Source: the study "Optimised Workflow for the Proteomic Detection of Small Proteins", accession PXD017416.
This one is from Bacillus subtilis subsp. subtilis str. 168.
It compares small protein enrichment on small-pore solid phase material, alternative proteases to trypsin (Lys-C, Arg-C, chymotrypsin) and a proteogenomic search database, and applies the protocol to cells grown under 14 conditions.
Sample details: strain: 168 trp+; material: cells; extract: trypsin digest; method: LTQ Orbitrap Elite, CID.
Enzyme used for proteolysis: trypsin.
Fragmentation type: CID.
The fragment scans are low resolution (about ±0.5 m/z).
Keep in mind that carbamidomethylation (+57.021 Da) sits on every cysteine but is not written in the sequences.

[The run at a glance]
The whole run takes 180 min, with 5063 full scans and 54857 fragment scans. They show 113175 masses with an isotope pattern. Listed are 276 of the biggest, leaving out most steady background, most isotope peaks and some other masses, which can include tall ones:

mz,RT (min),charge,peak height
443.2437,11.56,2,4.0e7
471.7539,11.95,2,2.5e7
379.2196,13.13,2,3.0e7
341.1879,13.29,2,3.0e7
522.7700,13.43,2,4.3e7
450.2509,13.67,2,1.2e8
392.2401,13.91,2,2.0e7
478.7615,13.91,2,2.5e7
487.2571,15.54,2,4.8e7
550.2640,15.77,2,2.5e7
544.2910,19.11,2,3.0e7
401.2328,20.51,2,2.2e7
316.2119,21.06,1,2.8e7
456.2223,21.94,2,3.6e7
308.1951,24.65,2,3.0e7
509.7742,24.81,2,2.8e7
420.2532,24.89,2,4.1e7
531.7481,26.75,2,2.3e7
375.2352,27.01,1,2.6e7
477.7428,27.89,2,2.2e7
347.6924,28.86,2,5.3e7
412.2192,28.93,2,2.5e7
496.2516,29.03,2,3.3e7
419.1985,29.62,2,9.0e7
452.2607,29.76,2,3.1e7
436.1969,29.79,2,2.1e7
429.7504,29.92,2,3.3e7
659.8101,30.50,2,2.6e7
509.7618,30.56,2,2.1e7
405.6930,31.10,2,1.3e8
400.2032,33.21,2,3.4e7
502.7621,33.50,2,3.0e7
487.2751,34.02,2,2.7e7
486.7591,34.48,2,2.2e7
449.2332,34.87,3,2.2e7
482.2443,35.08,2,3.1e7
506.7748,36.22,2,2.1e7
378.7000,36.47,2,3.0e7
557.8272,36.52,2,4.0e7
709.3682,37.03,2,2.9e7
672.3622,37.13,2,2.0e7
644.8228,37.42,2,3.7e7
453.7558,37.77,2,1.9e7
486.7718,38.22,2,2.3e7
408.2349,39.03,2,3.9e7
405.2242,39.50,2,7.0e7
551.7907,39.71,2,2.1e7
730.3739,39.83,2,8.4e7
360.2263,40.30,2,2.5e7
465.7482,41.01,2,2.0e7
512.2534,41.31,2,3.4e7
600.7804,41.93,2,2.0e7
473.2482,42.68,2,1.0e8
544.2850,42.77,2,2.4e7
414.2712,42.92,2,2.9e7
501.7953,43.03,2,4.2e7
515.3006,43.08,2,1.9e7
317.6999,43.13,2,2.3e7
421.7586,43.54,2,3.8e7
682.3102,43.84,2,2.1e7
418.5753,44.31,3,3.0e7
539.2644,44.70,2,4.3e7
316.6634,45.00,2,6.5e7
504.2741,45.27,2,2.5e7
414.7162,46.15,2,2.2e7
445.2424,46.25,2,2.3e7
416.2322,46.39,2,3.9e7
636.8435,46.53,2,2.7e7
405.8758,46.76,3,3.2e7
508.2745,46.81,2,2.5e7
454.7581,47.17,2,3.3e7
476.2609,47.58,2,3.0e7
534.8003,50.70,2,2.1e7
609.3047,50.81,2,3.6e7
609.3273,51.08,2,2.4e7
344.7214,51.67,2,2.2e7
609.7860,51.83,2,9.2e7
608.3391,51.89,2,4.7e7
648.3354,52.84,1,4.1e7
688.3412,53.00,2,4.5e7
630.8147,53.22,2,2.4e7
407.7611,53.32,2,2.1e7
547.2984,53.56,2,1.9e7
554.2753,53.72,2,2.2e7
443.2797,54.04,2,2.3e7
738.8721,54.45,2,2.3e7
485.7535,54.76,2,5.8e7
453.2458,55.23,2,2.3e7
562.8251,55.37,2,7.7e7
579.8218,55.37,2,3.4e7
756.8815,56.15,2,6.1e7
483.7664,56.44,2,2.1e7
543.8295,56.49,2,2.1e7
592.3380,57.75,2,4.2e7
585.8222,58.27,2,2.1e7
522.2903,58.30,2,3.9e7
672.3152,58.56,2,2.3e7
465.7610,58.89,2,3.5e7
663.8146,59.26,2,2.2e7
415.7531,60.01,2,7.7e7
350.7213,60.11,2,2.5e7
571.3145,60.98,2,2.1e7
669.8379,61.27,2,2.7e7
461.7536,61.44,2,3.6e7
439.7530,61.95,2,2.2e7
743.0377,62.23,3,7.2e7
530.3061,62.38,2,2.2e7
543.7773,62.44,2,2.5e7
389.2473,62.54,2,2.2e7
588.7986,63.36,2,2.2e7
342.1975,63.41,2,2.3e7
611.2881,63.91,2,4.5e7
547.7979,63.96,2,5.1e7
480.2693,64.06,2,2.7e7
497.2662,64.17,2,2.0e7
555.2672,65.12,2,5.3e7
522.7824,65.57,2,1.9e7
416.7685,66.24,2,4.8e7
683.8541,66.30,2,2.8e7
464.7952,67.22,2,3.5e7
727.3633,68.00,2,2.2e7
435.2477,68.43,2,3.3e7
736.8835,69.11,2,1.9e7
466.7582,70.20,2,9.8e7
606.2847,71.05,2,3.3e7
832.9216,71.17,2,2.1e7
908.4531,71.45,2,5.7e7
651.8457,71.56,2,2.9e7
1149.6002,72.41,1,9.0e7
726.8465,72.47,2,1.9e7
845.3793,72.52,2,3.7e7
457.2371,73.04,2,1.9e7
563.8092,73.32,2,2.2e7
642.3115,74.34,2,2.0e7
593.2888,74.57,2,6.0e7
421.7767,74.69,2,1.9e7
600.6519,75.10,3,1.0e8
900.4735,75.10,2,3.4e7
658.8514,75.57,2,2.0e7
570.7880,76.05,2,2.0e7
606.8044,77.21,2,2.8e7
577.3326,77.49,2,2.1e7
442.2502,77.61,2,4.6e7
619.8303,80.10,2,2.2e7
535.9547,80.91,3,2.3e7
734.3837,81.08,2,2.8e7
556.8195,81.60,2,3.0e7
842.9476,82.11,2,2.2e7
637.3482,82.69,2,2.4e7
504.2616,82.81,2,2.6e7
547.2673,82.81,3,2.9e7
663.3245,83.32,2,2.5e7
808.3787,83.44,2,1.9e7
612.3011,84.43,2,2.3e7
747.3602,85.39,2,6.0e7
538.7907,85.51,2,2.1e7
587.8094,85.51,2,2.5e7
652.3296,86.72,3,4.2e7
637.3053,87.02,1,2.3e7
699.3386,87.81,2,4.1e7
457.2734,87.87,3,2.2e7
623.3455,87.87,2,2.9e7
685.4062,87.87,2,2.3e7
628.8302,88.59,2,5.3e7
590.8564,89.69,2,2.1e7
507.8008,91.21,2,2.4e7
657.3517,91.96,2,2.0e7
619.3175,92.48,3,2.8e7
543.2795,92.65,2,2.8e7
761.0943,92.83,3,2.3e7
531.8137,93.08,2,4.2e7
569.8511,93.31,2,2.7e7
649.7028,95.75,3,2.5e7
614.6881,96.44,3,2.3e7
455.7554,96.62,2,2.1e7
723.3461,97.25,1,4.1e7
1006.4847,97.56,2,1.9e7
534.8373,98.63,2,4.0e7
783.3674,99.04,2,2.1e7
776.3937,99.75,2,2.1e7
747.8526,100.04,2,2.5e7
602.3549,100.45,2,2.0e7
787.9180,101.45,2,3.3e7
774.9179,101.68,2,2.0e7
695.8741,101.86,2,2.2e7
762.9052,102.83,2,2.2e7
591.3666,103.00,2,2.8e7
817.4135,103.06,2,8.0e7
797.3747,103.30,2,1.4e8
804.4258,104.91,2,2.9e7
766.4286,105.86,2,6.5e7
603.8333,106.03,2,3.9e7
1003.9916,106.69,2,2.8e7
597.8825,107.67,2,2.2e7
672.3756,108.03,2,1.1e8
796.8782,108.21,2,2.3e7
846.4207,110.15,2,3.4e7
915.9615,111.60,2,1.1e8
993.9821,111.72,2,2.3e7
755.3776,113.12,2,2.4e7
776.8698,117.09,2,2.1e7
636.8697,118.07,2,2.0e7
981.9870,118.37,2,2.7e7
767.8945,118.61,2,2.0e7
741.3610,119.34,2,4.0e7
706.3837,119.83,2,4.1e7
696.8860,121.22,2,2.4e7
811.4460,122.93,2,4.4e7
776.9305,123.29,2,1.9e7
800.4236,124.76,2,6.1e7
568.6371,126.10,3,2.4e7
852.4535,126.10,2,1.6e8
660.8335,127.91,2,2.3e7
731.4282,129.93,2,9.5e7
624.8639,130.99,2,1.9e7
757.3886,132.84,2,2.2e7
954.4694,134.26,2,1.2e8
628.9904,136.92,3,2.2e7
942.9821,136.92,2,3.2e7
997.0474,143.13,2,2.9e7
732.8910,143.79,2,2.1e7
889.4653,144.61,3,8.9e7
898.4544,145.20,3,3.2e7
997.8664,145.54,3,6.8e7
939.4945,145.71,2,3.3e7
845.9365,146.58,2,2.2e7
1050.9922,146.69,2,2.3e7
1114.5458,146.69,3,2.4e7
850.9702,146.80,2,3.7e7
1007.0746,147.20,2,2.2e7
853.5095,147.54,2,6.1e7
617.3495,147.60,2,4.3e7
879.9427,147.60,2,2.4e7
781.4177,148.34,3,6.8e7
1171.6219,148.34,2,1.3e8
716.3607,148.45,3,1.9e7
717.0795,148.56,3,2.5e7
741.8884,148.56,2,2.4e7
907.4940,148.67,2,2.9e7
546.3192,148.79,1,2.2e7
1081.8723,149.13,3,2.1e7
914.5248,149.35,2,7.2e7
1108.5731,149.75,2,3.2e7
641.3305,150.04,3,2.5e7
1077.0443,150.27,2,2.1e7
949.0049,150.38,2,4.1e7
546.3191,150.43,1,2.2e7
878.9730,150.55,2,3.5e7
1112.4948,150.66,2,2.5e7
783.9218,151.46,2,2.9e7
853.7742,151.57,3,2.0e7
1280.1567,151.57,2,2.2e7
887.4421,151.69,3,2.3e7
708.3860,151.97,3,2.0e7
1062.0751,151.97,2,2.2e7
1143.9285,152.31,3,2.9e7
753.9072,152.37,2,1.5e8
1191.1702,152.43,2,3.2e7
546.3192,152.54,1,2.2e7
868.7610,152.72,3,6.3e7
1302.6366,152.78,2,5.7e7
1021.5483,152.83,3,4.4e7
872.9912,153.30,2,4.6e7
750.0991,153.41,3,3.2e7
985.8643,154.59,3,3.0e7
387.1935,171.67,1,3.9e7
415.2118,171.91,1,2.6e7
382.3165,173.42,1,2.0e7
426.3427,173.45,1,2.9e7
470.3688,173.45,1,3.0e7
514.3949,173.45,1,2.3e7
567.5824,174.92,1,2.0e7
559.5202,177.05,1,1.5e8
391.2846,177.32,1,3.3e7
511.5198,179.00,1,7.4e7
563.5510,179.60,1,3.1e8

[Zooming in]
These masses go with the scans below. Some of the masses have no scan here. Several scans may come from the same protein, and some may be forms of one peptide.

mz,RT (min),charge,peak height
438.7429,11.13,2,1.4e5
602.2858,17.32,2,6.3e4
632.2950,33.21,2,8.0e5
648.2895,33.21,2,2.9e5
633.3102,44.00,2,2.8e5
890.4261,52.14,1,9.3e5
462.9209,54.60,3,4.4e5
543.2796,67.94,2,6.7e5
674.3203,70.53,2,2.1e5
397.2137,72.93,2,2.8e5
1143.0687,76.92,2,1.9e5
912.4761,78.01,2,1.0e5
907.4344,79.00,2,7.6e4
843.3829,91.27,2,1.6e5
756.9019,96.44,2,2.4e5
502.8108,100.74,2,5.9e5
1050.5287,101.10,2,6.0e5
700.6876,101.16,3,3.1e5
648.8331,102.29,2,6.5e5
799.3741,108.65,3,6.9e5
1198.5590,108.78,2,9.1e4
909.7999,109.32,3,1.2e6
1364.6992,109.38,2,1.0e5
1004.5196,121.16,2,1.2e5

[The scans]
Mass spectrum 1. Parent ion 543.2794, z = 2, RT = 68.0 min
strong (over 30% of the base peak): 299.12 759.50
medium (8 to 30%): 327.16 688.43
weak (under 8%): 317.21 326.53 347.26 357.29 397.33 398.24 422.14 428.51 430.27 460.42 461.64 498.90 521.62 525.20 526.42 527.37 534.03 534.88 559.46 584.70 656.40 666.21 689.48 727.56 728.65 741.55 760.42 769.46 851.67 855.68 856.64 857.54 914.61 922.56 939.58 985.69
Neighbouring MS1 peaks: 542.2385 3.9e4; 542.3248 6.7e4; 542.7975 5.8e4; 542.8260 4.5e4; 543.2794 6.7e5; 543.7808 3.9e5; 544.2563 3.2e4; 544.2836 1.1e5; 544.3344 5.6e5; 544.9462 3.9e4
Peak assignments:
mz,ion
317.21,y3
430.27,y4
559.46,y5
688.43,y6
759.50,y7
922.56,y8
327.16,b2
398.24,b3
299.12,a2
689.48,y6 13C
760.42,y7 13C
Proposed sequence: YYAEELGLK
Est. probability: 0.99
Source protein: SPbeta prophage-derived uncharacterized protein YopR (yopR, O34558)

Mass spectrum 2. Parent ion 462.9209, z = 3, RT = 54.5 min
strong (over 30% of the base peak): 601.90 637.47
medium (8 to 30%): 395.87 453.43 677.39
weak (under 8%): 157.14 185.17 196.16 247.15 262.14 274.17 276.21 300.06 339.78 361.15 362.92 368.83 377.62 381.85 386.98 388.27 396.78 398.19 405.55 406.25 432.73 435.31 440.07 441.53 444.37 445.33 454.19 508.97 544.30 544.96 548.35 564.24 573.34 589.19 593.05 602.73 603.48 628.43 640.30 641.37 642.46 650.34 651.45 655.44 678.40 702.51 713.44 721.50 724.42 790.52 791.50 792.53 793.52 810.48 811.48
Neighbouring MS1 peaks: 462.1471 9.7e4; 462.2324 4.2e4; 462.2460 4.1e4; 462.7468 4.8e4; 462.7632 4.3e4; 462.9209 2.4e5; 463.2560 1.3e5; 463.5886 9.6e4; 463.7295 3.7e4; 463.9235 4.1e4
Peak assignments:
mz,ion
508.97,y9++
544.30,y10++
601.90,y11++
637.47,y12++
185.17,b2
157.14,a2
395.87,y11-H2O+++ or y11-NH3+++
Proposed sequence: LADAGLAEEELKK
Est. probability: 0.90
Source protein: ComE operon protein 2 (comEB, P32393)

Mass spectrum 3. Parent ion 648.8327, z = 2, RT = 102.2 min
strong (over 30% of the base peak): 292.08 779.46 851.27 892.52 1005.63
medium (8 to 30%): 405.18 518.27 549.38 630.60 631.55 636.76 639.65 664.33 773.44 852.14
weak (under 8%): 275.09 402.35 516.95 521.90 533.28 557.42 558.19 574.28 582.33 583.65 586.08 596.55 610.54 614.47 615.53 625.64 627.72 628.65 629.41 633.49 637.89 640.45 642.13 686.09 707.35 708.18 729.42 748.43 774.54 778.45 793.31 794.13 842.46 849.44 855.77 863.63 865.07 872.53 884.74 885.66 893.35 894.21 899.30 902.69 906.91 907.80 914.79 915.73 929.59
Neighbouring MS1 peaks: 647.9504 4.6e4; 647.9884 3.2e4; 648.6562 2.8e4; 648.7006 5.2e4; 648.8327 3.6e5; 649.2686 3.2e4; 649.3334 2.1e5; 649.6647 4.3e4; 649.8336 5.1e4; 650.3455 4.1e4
Peak assignments:
mz,ion
402.35,y3
549.38,y4
664.33,y5
779.46,y6
892.52,y7
1005.63,y8
292.08,b2
405.18,b3
518.27,b4
633.49,b5
748.43,b6
275.09,b2-NH3
639.65,p-H2O++
893.35,y7 13C
Proposed sequence: YQIIDDFNLR
Est. probability: 0.99
Source protein: SPbeta prophage-derived uncharacterized protein YopR (yopR, O34558)

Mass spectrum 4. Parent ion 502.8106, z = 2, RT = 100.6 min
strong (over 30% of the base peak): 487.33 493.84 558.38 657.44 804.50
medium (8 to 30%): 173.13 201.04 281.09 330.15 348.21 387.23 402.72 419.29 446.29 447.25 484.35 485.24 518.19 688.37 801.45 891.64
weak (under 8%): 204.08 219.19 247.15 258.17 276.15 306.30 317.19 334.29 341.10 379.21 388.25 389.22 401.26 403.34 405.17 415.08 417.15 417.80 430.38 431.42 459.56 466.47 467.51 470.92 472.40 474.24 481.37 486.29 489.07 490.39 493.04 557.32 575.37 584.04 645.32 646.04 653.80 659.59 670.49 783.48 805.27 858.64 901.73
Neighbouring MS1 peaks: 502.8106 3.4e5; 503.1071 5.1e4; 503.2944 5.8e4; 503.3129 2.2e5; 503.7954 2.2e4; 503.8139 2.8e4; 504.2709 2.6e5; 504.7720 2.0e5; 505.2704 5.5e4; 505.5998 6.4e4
Peak assignments:
mz,ion
204.08,y2
317.19,y3
430.38,y4
487.33,y5
558.38,y6
657.44,y7
804.50,y8
402.72,y8++
891.64,y9
446.29,y9++
201.04,b2
348.21,b3
447.25,b4
518.19,b5
575.37,b6
688.37,b7
801.45,b8
858.64,b9
330.15,b3-H2O
557.32,b6-H2O
783.48,b8-H2O
173.13,a2
419.29,a4
493.84,p-H2O++
Proposed sequence: LSFVAGLIGK
Est. probability: 0.99
Source protein: ComE operon protein 2 (comEB, P32393)

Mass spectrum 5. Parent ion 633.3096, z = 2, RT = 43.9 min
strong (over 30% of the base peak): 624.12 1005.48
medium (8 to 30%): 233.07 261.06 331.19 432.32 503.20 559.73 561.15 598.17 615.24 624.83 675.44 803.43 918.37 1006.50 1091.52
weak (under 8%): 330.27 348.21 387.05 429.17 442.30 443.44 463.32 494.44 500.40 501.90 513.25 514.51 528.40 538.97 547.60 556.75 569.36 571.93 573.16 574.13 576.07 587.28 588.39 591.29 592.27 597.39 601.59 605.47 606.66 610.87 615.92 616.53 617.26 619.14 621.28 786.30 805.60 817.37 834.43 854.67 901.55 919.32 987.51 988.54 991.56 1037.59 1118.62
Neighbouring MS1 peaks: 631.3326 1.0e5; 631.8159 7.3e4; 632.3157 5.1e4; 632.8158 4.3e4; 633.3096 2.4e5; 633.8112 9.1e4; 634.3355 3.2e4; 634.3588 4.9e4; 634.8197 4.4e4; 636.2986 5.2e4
Peak assignments:
mz,ion
331.19,y3
432.32,y4
561.15,y5
675.44,y6
803.43,y7
1005.48,y9
503.20,y9++
1118.62,y10
559.73,y10++
261.06,b2
348.21,b3
463.32,b4
591.29,b5
834.43,b7
1091.52,b10
987.51,y9-H2O
330.27,b3-H2O
817.37,b7-NH3
233.07,a2
918.37,y8 or b8-NH3
624.12,p-H2O++
1006.50,y9 13C
Proposed sequence: FLSDQNETGVR
Est. probability: 0.99
Source protein: Anti-sigma-X factor RsiX (rsiX, P35166)

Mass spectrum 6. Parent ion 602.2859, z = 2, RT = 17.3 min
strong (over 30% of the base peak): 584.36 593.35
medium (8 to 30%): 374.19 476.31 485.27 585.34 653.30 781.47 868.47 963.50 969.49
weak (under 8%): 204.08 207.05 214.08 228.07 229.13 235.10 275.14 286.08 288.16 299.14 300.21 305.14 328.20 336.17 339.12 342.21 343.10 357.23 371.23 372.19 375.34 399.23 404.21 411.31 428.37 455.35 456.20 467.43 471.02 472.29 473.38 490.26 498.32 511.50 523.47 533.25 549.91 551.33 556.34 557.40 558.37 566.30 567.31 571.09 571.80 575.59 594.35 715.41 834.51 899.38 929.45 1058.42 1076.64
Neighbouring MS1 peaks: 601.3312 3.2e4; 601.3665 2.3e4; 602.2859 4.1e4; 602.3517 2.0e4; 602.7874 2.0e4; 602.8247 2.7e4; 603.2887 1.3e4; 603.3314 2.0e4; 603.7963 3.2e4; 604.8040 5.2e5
Peak assignments:
mz,ion
490.26,y5
653.30,y6
781.47,y7
868.47,y8
969.49,y9
485.27,y9++
235.10,b2
336.17,b3
551.33,b5
899.38,b8
288.16,y3-NH3
472.29,y5-H2O
476.31,y9-H2O++
533.25,b5-H2O
207.05,a2
593.35,p-H2O++
Proposed sequence: YATSQYNAGTK
Est. probability: 0.99
Source protein: Gamma-DL-glutamyl hydrolase (pgdS, P96740)

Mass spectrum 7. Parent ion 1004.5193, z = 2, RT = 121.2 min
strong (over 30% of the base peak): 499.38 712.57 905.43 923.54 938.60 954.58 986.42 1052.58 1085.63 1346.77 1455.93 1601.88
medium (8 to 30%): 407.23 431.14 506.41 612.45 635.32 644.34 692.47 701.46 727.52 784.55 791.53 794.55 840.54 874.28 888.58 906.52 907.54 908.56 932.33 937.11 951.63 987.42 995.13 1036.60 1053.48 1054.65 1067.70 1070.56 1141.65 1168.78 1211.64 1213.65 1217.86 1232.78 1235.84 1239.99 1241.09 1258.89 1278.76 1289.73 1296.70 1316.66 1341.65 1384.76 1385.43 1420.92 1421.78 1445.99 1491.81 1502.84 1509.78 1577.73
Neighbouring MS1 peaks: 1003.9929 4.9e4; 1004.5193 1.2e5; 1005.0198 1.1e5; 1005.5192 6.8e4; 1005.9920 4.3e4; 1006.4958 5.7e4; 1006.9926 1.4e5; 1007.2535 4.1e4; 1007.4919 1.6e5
Peak assignments:
mz,ion
407.23,y3
506.41,y4
635.32,y5
692.47,y6
791.53,y7
954.58,y8
1067.70,y9
1168.78,y10
1455.93,y13
840.54,b8
1316.66,b12
1502.84,b14
1601.88,b15
923.54,b9-H2O
1036.60,b10-H2O
612.45,a6
Proposed sequence: ENPIVSEATLYVGEVPYK
Est. probability: 0.99
Source protein: Gamma-DL-glutamyl hydrolase (pgdS, P96740)

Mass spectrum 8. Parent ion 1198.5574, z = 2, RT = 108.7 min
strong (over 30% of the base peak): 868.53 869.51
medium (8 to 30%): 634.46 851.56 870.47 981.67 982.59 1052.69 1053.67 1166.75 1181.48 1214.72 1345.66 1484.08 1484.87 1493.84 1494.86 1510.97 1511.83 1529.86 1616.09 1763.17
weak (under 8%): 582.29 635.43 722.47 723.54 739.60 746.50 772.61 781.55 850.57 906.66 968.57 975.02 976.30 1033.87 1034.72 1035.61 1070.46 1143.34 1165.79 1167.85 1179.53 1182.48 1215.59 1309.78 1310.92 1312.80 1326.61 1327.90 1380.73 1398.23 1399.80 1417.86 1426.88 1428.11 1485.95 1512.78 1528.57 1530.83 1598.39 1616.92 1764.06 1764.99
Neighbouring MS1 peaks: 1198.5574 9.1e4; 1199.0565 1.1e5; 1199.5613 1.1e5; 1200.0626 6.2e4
Peak assignments:
mz,ion
634.46,y6
868.53,y8
981.67,y9
1052.69,y10
1165.79,y11
1312.80,y12
1426.88,y13
1484.08,y14
635.43,b6
850.57,y8-H2O
851.56,y8-NH3
1034.72,y10-H2O
1214.72,b11-NH3
1510.97,b14-H2O
1511.83,b14-NH3
869.51,y8 13C
1215.59,b11-NH3 13C
1512.78,b14-NH3 13C
Proposed sequence: EETSSTFMGNFIAIPHGTEEAK
Est. probability: 0.90
Source protein: Mannitol-specific phosphotransferase enzyme IIA component (mtlF, C0H3V2)

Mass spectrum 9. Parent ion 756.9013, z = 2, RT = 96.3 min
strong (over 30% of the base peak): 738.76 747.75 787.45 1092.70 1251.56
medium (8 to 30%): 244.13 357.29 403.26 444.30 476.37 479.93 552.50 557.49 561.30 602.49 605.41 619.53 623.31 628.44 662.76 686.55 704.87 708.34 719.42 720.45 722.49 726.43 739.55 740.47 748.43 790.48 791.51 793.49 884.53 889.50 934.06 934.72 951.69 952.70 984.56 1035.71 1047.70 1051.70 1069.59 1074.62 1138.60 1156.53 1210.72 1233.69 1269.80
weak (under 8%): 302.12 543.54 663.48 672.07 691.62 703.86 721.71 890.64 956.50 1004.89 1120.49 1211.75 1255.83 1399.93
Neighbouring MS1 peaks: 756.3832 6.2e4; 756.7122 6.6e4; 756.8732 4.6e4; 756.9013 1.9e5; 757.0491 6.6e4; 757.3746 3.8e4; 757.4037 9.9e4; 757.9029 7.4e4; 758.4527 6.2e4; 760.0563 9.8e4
Peak assignments:
mz,ion
244.13,y2
357.29,y3
444.30,y4
557.49,y5
686.55,y6
787.45,y7
934.72,y8
1035.71,y9
1092.70,y10
1255.83,y11
628.44,y11++
672.07,y12++
1399.93,y13
726.43,b7
956.50,b9
1069.59,b10
1156.53,b11
1269.80,b12
1074.62,y10-H2O
691.62,y13-H2O++
403.26,b4-H2O
561.30,b6-H2O
708.34,b7-H2O
1051.70,b10-H2O
1138.60,b11-H2O
1251.56,b12-H2O
747.75,p-H2O++
Proposed sequence: IGSYGTFTEISIPK
Est. probability: 0.99
Source protein: Anti-sigma-X factor RsiX (rsiX, P35166)

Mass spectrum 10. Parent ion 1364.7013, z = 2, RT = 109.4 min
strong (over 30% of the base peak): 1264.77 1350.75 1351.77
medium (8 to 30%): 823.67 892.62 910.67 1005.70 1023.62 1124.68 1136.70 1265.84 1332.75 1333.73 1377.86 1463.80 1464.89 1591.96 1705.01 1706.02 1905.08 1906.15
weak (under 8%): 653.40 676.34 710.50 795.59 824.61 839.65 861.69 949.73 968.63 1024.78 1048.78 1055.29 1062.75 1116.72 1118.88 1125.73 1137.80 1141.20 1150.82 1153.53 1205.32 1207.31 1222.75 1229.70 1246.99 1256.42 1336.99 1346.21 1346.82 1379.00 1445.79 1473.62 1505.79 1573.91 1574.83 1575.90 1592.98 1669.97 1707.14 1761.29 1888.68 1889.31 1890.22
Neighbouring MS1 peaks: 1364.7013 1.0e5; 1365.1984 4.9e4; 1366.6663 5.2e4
Peak assignments:
mz,ion
839.65,y8
968.63,y9
1124.68,y11
1350.75,y13
1463.80,y14
1591.96,y15
1705.01,y16
1905.08,y18
1256.42,y24++
653.40,b6
710.50,b7
823.67,b8
910.67,b9
1023.62,b10
1136.70,b11
1264.77,b12
1377.86,b13
1332.75,y13-H2O
1333.73,y13-NH3
1445.79,y14-H2O
1573.91,y15-H2O
1574.83,y15-NH3
892.62,b9-H2O
1005.70,b10-H2O
1118.88,b11-H2O
795.59,a8
824.61,b8 13C
1024.78,b10 13C
1125.73,y11 13C
1137.80,b11 13C
1265.84,b12 13C
1351.77,y13 13C
1379.00,b13 13C
1464.89,y14 13C
1575.90,y15-NH3 13C
1592.98,y15 13C
1706.02,y16 13C
1906.15,y18 13C
Proposed sequence: SEVLHSGISIIQIPEGVEYGEGNTAK selected as M+1
Est. probability: 0.99
Source protein: Mannitol-specific phosphotransferase enzyme IIA component (mtlF, C0H3V2)

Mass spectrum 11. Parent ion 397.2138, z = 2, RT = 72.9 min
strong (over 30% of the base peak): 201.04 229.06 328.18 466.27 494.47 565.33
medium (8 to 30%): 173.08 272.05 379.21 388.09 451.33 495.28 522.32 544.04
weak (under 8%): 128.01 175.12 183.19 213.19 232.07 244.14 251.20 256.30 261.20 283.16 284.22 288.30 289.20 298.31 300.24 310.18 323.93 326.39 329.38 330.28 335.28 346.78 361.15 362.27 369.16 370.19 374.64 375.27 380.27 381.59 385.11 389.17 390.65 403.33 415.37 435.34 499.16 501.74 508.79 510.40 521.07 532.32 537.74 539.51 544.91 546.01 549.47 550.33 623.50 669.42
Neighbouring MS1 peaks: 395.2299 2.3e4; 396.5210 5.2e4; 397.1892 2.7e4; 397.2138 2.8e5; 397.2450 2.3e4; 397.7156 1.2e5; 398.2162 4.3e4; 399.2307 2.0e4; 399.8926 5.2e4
Peak assignments:
mz,ion
379.21,y3
466.27,y4
565.33,y5
283.16,y5++
229.06,b2
328.18,b3
415.37,b4
362.27,y3-NH3
310.18,b3-H2O
201.04,a2
388.09,p-H2O++
380.27,y3 13C
Proposed sequence: DLVSFGR
Est. probability: 0.95
Source protein: Petrobactin import ATP-binding protein YclP (yclP, P94420)

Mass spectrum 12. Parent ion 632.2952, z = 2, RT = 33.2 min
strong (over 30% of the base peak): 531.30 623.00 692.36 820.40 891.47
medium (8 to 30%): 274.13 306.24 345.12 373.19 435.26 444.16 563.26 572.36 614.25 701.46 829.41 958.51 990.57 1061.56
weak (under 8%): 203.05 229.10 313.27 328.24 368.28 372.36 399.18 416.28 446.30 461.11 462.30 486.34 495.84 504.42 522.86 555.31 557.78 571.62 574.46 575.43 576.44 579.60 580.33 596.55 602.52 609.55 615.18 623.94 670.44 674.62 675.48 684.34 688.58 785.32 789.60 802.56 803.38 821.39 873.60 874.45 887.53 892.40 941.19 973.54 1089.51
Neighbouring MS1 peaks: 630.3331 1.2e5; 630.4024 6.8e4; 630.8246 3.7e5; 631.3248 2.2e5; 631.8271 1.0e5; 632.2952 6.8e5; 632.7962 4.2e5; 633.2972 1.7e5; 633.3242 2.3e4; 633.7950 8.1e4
Peak assignments:
mz,ion
306.24,y2
435.26,y3
563.26,y4
692.36,y5
820.40,y6
891.47,y7
446.30,y7++
990.57,y8
495.84,y8++
1061.56,y9
531.30,y9++
203.05,b2
274.13,b3
373.19,b4
444.16,b5
572.36,b6
701.46,b7
829.41,b8
958.51,b9
1089.51,b10
803.38,y6-NH3
874.45,y7-NH3
973.54,y8-NH3
555.31,b6-NH3
684.34,b7-NH3
345.12,a4
416.28,a5
623.00,p-H2O++
821.39,y6 13C
892.40,y7 13C
Proposed sequence: AMAVAQEQEMR
Est. probability: 0.99
Source protein: Flotillin-like protein FloA (floA, P54466)

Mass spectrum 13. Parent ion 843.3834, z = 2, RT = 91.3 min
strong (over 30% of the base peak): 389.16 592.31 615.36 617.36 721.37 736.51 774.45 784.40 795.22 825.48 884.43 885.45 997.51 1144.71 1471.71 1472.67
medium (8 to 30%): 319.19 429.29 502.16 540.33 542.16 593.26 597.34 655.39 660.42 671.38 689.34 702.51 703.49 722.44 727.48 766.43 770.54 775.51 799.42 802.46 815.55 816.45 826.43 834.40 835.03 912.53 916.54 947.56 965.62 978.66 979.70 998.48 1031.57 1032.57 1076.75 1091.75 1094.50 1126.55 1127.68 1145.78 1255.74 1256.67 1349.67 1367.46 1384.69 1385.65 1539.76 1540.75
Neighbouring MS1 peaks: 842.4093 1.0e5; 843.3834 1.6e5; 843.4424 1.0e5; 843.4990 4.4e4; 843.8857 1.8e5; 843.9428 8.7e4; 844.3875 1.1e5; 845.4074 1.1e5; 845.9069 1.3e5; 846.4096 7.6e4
Peak assignments:
mz,ion
319.19,y3
592.31,y5
721.37,y6
884.43,y7
997.51,y8
1126.55,y9
1384.69,y11
1471.71,y12
736.51,y12++
689.34,b6
802.46,b7
965.62,b8
1094.50,b9
1539.76,b13
671.38,b6-H2O
784.40,b7-H2O
947.56,b8-H2O
1349.67,b11-H2O
834.40,p-H2O++
593.26,y5 13C
722.44,y6 13C
885.45,y7 13C
998.48,y8 13C
1127.68,y9 13C
1385.65,y11 13C
1472.67,y12 13C
1540.75,b13 13C
Proposed sequence: TISEEELYECLGDK
Est. probability: 0.99
Source protein: SPbeta prophage-derived uncharacterized protein YopR (yopR, O34558)

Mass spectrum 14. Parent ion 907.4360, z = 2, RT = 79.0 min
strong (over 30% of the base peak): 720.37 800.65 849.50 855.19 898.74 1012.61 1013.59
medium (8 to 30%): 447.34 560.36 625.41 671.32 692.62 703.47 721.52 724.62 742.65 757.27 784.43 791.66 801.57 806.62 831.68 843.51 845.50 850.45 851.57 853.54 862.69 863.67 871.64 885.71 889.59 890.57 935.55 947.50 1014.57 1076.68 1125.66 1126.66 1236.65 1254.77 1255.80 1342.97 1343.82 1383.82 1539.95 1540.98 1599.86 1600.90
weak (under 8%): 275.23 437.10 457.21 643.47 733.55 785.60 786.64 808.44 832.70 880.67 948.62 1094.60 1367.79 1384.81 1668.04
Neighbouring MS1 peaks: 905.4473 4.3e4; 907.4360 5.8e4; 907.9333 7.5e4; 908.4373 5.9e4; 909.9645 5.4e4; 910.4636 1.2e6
Against scan 13, this peptide measures about 128.11 Da heavier. Shared peaks include that scan's b9. Moved by the same mass: that scan's b13 to 1668.04 (b14 here), y3 to 447.34 (y4 here), y5 to 720.37 (y6 here), y6 to 849.50 (y7 here), y7 to 1012.61 (y8 here).
Peak assignments:
mz,ion
275.23,y2
447.34,y4
720.37,y6
849.50,y7
1012.61,y8
1125.66,y9
1254.77,y10
1383.82,y11
692.62,y11++
757.27,y12++
1599.86,y13
800.65,y13++
560.36,b5
1094.60,b9
1367.79,b11
1668.04,b14
703.47,y6-NH3
791.66,y13-H2O++
671.32,b6-H2O
784.43,b7-H2O
947.50,b8-H2O
1076.68,b9-H2O
1236.65,b10-H2O
898.74,p-H2O++
721.52,y6 13C
785.60,b7-H2O 13C
850.45,y7 13C
948.62,b8-H2O 13C
1013.59,y8 13C
1126.66,y9 13C
1255.80,y10 13C
1384.81,y11 13C
1600.90,y13 13C
Proposed sequence: TISEEELYECLGDKK
Est. probability: 0.90
Source protein: SPbeta prophage-derived uncharacterized protein YopR (yopR, O34558)

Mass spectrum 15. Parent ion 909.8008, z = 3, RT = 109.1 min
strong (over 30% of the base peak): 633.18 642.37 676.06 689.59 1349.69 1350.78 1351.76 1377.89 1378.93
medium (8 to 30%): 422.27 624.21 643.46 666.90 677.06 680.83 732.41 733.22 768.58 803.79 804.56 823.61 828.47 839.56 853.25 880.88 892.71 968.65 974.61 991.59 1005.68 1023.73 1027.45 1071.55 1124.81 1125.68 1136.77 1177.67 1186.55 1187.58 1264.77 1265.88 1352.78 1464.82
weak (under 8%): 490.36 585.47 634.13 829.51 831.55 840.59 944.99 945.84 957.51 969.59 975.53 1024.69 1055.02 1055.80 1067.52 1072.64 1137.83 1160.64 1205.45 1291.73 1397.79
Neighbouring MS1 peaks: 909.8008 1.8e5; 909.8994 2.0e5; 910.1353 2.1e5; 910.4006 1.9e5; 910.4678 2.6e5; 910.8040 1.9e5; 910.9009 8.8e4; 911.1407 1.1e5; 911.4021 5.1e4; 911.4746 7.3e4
Peak assignments:
mz,ion
490.36,y5
839.56,y8
968.65,y9
1067.52,y10
1350.78,y13
676.06,y13++
732.41,y14++
853.25,y16++
823.61,b8
1023.73,b10
1136.77,b11
1264.77,b12
633.18,b12++
1377.89,b13
689.59,b13++
1205.45,b23++
666.90,y13-H2O++
1005.68,b10-H2O
880.88,b17++ or y25+++
840.59,y8 13C
969.59,y9 13C
1024.69,b10 13C
1137.83,b11 13C
1351.76,y13 13C
1378.93,b13 13C
Proposed sequence: SEVLHSGISIIQIPEGVEYGEGNTAK
Est. probability: 0.99
Source protein: Mannitol-specific phosphotransferase enzyme IIA component (mtlF, C0H3V2)

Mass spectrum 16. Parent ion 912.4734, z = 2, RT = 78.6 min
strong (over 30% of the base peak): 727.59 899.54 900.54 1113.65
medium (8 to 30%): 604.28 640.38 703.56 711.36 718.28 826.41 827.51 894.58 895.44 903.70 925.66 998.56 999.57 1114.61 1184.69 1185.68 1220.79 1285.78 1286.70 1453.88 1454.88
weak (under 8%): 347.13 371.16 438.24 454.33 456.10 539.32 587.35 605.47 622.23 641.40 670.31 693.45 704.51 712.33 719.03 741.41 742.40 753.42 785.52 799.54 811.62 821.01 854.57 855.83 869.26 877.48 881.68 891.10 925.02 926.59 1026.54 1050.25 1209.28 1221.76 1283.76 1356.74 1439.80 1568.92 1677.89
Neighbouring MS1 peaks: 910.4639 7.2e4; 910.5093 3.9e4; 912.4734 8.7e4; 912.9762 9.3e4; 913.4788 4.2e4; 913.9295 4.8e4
Peak assignments:
mz,ion
347.13,y3
604.28,y5
703.56,y6
899.54,y8
998.56,y9
1113.65,y10
1184.69,y11
1285.78,y12
1356.74,y13
1453.88,y14
727.59,y14++
1568.92,y15
371.16,b4
539.32,b6
640.38,b7
711.36,b8
826.41,b9
925.66,b10
1220.79,b13
1677.89,b17
587.35,y5-NH3
881.68,y8-H2O
622.23,b7-H2O
693.45,b8-H2O
903.70,p-H2O++
641.40,b7 13C
704.51,y6 13C
712.33,b8 13C
900.54,y8 13C
926.59,b10 13C
999.57,y9 13C
1114.61,y10 13C
1185.68,y11 13C
1221.76,b13 13C
1286.70,y12 13C
1454.88,y14 13C
Proposed sequence: IAADPATADVPVVQEAEK
Est. probability: 0.99
Source protein: Gamma-DL-glutamyl hydrolase (pgdS, P96740)

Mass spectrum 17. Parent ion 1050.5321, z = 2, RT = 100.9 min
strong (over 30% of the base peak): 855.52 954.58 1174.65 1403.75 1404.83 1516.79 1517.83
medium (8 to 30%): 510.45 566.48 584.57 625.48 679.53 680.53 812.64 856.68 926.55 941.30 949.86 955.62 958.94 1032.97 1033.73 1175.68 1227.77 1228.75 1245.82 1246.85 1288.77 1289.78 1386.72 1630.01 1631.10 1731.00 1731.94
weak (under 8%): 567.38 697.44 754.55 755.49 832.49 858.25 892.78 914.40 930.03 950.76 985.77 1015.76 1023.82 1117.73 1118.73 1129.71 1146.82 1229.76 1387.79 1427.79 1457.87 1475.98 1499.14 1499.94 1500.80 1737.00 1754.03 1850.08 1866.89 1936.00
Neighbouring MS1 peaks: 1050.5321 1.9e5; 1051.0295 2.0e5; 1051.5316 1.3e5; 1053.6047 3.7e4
Peak assignments:
mz,ion
510.45,y4
625.48,y5
754.55,y6
855.52,y7
954.58,y8
1117.73,y9
1174.65,y10
1288.77,y11
1403.75,y12
1516.79,y13
1630.01,y14
1731.00,y15
930.03,y16++
958.94,y17++
584.57,b6
697.44,b7
812.64,b8
926.55,b9
1146.82,b11
1245.82,b12
1475.98,b14
1754.03,b16
1866.89,b17
1386.72,y12-NH3
566.48,b6-H2O
679.53,b7-H2O
680.53,b7-NH3
1129.71,b11-NH3
1227.77,b12-H2O
1228.75,b12-NH3
1457.87,b14-H2O
1737.00,b16-NH3
1850.08,b17-NH3
1936.00,b18-H2O
856.68,y7 13C
955.62,y8 13C
1175.68,y10 13C
1229.76,b12-NH3 13C
1246.85,b12 13C
1387.79,y12-NH3 13C
1404.83,y12 13C
1517.83,y13 13C
1631.10,y14 13C
1731.94,y15 13C
Proposed sequence: LAGQTLIDNGYVTEDYISK
Est. probability: 0.99
Source protein: Mannitol-specific phosphotransferase enzyme IIA component (mtlF, C0H3V2)

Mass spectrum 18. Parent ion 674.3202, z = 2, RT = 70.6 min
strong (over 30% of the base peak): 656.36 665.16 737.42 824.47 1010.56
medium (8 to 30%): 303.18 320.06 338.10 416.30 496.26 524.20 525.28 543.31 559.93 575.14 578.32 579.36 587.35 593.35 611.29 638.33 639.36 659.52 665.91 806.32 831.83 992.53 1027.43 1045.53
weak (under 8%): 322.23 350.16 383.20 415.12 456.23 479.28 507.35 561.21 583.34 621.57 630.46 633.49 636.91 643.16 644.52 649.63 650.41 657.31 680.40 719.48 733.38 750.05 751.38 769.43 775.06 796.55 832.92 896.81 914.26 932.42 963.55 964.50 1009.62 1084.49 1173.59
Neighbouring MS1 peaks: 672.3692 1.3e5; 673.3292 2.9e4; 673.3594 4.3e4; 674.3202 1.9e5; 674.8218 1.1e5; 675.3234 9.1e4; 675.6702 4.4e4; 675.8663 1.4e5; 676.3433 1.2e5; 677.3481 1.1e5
Peak assignments:
mz,ion
303.18,y3
416.30,y4
579.36,y5
680.40,y6
737.42,y7
824.47,y8
1010.56,y9
587.35,y10++
338.10,b3
524.20,b4
611.29,b5
769.43,b7
932.42,b8
1045.53,b9
719.48,y7-H2O
992.53,y9-H2O
578.32,y10-H2O++
320.06,b3-H2O
593.35,b5-H2O
751.38,b7-H2O
1027.43,b9-H2O
1084.49,b10-H2O
496.26,a4
583.34,a5
665.16,p-H2O++
525.28,b4 13C
Proposed sequence: SSYWSGTYIGAR
Est. probability: 0.99
Source protein: Gamma-DL-glutamyl hydrolase (pgdS, P96740)

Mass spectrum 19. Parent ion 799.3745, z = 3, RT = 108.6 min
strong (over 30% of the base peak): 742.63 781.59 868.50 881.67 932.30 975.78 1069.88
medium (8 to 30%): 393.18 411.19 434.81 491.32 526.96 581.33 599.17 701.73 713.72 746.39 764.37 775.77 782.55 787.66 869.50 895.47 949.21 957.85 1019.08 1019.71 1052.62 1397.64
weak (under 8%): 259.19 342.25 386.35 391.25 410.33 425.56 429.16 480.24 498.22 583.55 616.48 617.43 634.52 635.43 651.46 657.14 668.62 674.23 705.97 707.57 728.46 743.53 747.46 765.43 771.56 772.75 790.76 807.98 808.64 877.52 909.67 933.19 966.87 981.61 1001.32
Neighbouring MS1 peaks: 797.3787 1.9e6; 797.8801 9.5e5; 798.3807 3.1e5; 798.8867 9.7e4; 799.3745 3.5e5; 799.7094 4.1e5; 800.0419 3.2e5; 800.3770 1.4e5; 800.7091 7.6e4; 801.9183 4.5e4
The same neutral mass as scan 8, in a different charge state and at about the same time. Recurring here: that scan's y8, y9 and y10.
Peak assignments:
mz,ion
771.56,y7
386.35,y7++
868.50,y8
434.81,y8++
981.61,y9
491.32,y9++
1052.62,y10
526.96,y10++
583.55,y11++
657.14,y12++
742.63,y14++
807.98,y15++
881.67,y16++
932.30,y17++
975.78,y18++
1019.08,y19++
1069.88,y20++
259.19,b2
342.25,b3-H2O
429.16,b4-H2O
764.37,b7-H2O
895.47,b8-H2O
1397.64,b13-H2O
713.72,y20+++ or y13++
765.43,b7-H2O 13C
869.50,y8 13C
Proposed sequence: EETSSTFMGNFIAIPHGTEEAK
Est. probability: 0.99
Source protein: Mannitol-specific phosphotransferase enzyme IIA component (mtlF, C0H3V2)

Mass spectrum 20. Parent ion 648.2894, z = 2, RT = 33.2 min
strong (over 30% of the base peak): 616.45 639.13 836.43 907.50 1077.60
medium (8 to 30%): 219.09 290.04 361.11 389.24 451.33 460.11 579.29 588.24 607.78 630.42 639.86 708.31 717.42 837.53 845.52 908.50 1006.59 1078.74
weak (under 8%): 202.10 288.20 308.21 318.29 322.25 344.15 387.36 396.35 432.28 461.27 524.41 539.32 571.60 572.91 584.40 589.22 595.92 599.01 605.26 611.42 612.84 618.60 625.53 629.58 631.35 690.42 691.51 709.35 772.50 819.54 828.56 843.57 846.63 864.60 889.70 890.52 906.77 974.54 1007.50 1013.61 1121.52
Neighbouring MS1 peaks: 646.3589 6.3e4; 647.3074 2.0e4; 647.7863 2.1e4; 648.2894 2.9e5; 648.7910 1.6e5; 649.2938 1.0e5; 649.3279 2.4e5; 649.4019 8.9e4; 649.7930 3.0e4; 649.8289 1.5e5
Peak assignments:
mz,ion
322.25,y2
451.33,y3
579.29,y4
708.31,y5
836.43,y6
907.50,y7
1006.59,y8
1077.60,y9
539.32,y9++
612.84,y10++
219.09,b2
290.04,b3
389.24,b4
460.11,b5
588.24,b6
717.42,b7
845.52,b8
974.54,b9
1121.52,b10
690.42,y5-H2O
890.52,y7-NH3
828.56,b8-NH3
361.11,a4
432.28,a5
639.13,p-H2O++
461.27,b5 13C
589.22,b6 13C
709.35,y5 13C
837.53,y6 13C
846.63,b8 13C
908.50,y7 13C
1007.50,y8 13C
1078.74,y9 13C
Proposed sequence: AM[+15.9949]AVAQEQEM[+15.9949]R
Est. probability: 0.99
Source protein: Flotillin-like protein FloA (floA, P54466)

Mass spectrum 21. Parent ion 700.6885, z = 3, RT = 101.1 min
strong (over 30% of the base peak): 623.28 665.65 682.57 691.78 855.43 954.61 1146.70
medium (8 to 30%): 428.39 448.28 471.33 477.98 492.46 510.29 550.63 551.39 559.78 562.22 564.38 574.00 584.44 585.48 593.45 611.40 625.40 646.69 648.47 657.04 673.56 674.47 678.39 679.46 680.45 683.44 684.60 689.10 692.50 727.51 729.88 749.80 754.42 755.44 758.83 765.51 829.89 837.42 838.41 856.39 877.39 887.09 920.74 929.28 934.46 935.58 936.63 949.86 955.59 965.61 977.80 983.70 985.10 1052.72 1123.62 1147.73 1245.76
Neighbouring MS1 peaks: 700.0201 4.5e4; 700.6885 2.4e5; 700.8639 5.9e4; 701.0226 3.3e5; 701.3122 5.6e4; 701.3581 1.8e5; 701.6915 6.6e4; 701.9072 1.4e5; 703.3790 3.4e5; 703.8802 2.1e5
Same neutral mass as scan 17, at another charge and at about the same time. The peaks in common include that scan's b6, b11, b12, y4, y5, y6, y7 and y8.
Peak assignments:
mz,ion
510.29,y4
625.40,y5
754.42,y6
855.43,y7
954.61,y8
477.98,y8++
471.33,b5
584.44,b6
983.70,b10
1146.70,b11
574.00,b11++
1245.76,b12
623.28,b12++
977.80,b18++
679.46,b7-H2O
965.61,b10-H2O
492.46,b10++ or y4-H2O
755.44,y6 13C
856.39,y7 13C
955.59,y8 13C
1147.73,b11 13C
Proposed sequence: LAGQTLIDNGYVTEDYISK
Est. probability: 0.90
Source protein: Mannitol-specific phosphotransferase enzyme IIA component (mtlF, C0H3V2)

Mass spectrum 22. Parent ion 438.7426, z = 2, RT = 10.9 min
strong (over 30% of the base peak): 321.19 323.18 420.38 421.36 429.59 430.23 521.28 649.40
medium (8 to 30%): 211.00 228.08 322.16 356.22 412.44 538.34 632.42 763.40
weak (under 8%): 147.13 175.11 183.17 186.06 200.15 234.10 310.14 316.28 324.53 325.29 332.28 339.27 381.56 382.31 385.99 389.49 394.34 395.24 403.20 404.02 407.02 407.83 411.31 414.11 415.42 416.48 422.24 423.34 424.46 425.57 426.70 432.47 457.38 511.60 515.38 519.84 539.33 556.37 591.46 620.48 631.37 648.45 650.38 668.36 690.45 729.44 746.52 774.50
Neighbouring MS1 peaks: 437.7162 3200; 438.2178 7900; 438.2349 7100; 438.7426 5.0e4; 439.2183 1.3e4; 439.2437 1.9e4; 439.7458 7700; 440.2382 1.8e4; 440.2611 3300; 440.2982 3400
Peak assignments:
mz,ion
147.13,y1
234.10,y2
321.19,y3
420.38,y4
521.28,y5
649.40,y6
763.40,y7
228.08,b2
356.22,b3
457.38,b4
556.37,b5
403.20,y4-NH3
631.37,y6-H2O
632.42,y6-NH3
339.27,b3-NH3
538.34,b5-H2O
200.15,a2
211.00,b2-NH3 or y4++
429.59,p-H2O++
650.38,y6 13C
Proposed sequence: LNQTVSSK
Est. probability: 0.99
Source protein: Mannitol-specific phosphotransferase enzyme IIA component (mtlF, C0H3V2)

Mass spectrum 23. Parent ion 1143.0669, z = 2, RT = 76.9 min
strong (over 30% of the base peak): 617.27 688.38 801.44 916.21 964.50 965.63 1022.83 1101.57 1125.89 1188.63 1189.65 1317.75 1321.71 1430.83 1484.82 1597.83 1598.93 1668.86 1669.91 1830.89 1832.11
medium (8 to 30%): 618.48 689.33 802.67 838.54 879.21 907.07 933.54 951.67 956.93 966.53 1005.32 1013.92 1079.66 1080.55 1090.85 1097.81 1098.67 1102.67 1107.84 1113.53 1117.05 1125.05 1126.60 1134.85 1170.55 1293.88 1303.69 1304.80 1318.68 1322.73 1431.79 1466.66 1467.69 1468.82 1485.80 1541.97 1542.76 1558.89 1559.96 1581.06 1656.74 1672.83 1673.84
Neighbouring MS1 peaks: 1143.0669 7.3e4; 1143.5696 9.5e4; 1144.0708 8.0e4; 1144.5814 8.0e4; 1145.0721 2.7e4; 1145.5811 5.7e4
Peak assignments:
mz,ion
617.27,y6
688.38,y7
801.44,y8
964.50,y9
1101.57,y10
1188.63,y11
1317.75,y12
1430.83,y13
1558.89,y14
1672.83,y15
1830.89,y17
916.21,y17++
1022.83,y19++
1107.84,y21++
1321.71,b13
1484.82,b14
1597.83,b15
1668.86,b16
1170.55,y11-H2O
907.07,y17-H2O++
838.54,b9-NH3
951.67,b10-NH3
1303.69,b13-H2O
1466.66,b14-H2O
1467.69,b14-NH3
689.33,y7 13C
1102.67,y10 13C
1189.65,y11 13C
1318.68,y12 13C
1322.73,b13 13C
1431.79,y13 13C
1468.82,b14-NH3 13C
1485.80,b14 13C
1559.96,y14 13C
1598.93,b15 13C
1673.84,y15 13C
Proposed sequence: AGLNVGTNQLESHYLAGGNVDR
Est. probability: 0.99
Source protein: Flotillin-like protein FloA (floA, P54466)

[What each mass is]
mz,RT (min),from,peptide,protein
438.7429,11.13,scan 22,LNQTVSSK,mtlF
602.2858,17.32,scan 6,YATSQYNAGTK,pgdS
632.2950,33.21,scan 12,AMAVAQEQEMR,floA
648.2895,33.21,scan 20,AM[+15.9949]AVAQEQEM[+15.9949]R,floA
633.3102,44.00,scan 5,FLSDQNETGVR,rsiX
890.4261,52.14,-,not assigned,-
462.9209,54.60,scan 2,LADAGLAEEELKK,comEB
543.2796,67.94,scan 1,YYAEELGLK,yopR
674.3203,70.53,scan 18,SSYWSGTYIGAR,pgdS
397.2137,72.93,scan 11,DLVSFGR,yclP
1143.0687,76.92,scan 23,AGLNVGTNQLESHYLAGGNVDR,floA
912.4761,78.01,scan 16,IAADPATADVPVVQEAEK,pgdS
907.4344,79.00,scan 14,TISEEELYECLGDKK,yopR
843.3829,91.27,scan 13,TISEEELYECLGDK,yopR
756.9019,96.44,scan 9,IGSYGTFTEISIPK,rsiX
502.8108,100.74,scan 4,LSFVAGLIGK,comEB
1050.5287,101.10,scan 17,LAGQTLIDNGYVTEDYISK,mtlF
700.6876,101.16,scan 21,LAGQTLIDNGYVTEDYISK,mtlF
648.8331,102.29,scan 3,YQIIDDFNLR,yopR
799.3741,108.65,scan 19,EETSSTFMGNFIAIPHGTEEAK,mtlF
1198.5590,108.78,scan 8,EETSSTFMGNFIAIPHGTEEAK,mtlF
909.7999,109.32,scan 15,SEVLHSGISIIQIPEGVEYGEGNTAK,mtlF
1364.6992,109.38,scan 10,SEVLHSGISIIQIPEGVEYGEGNTAK selected as M+1,mtlF
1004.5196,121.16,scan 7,ENPIVSEATLYVGEVPYK,pgdS

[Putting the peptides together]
- Scans 1, 3, 13 and 14: 4 peptides of SPbeta prophage-derived uncharacterized protein YopR (yopR, O34558). These scans cover residues 92-106, 281-290 and 313-321 of its 325 residues.
- Scans 2 and 4: 2 peptides of ComE operon protein 2 (comEB, P32393). These scans cover residues 154-176 of its 189 residues.
- Scans 5 and 9: 2 peptides of Anti-sigma-X factor RsiX (rsiX, P35166). These scans cover residues 216-240 of its 368 residues.
- Scans 6, 7, 16 and 18: 4 peptides of Gamma-DL-glutamyl hydrolase (pgdS, P96740). These scans cover residues 145-156, 158-175, 294-311 and 342-352 of its 413 residues.
- Scans 8, 10, 15, 17, 19, 21 and 22: 4 peptides of Mannitol-specific phosphotransferase enzyme IIA component (mtlF, C0H3V2). These scans cover residues 11-18, 24-42 and 47-94 of its 143 residues.
- Scans 12, 20 and 23: 2 peptides of Flotillin-like protein FloA (floA, P54466). These scans cover residues 69-90 and 256-266 of its 331 residues.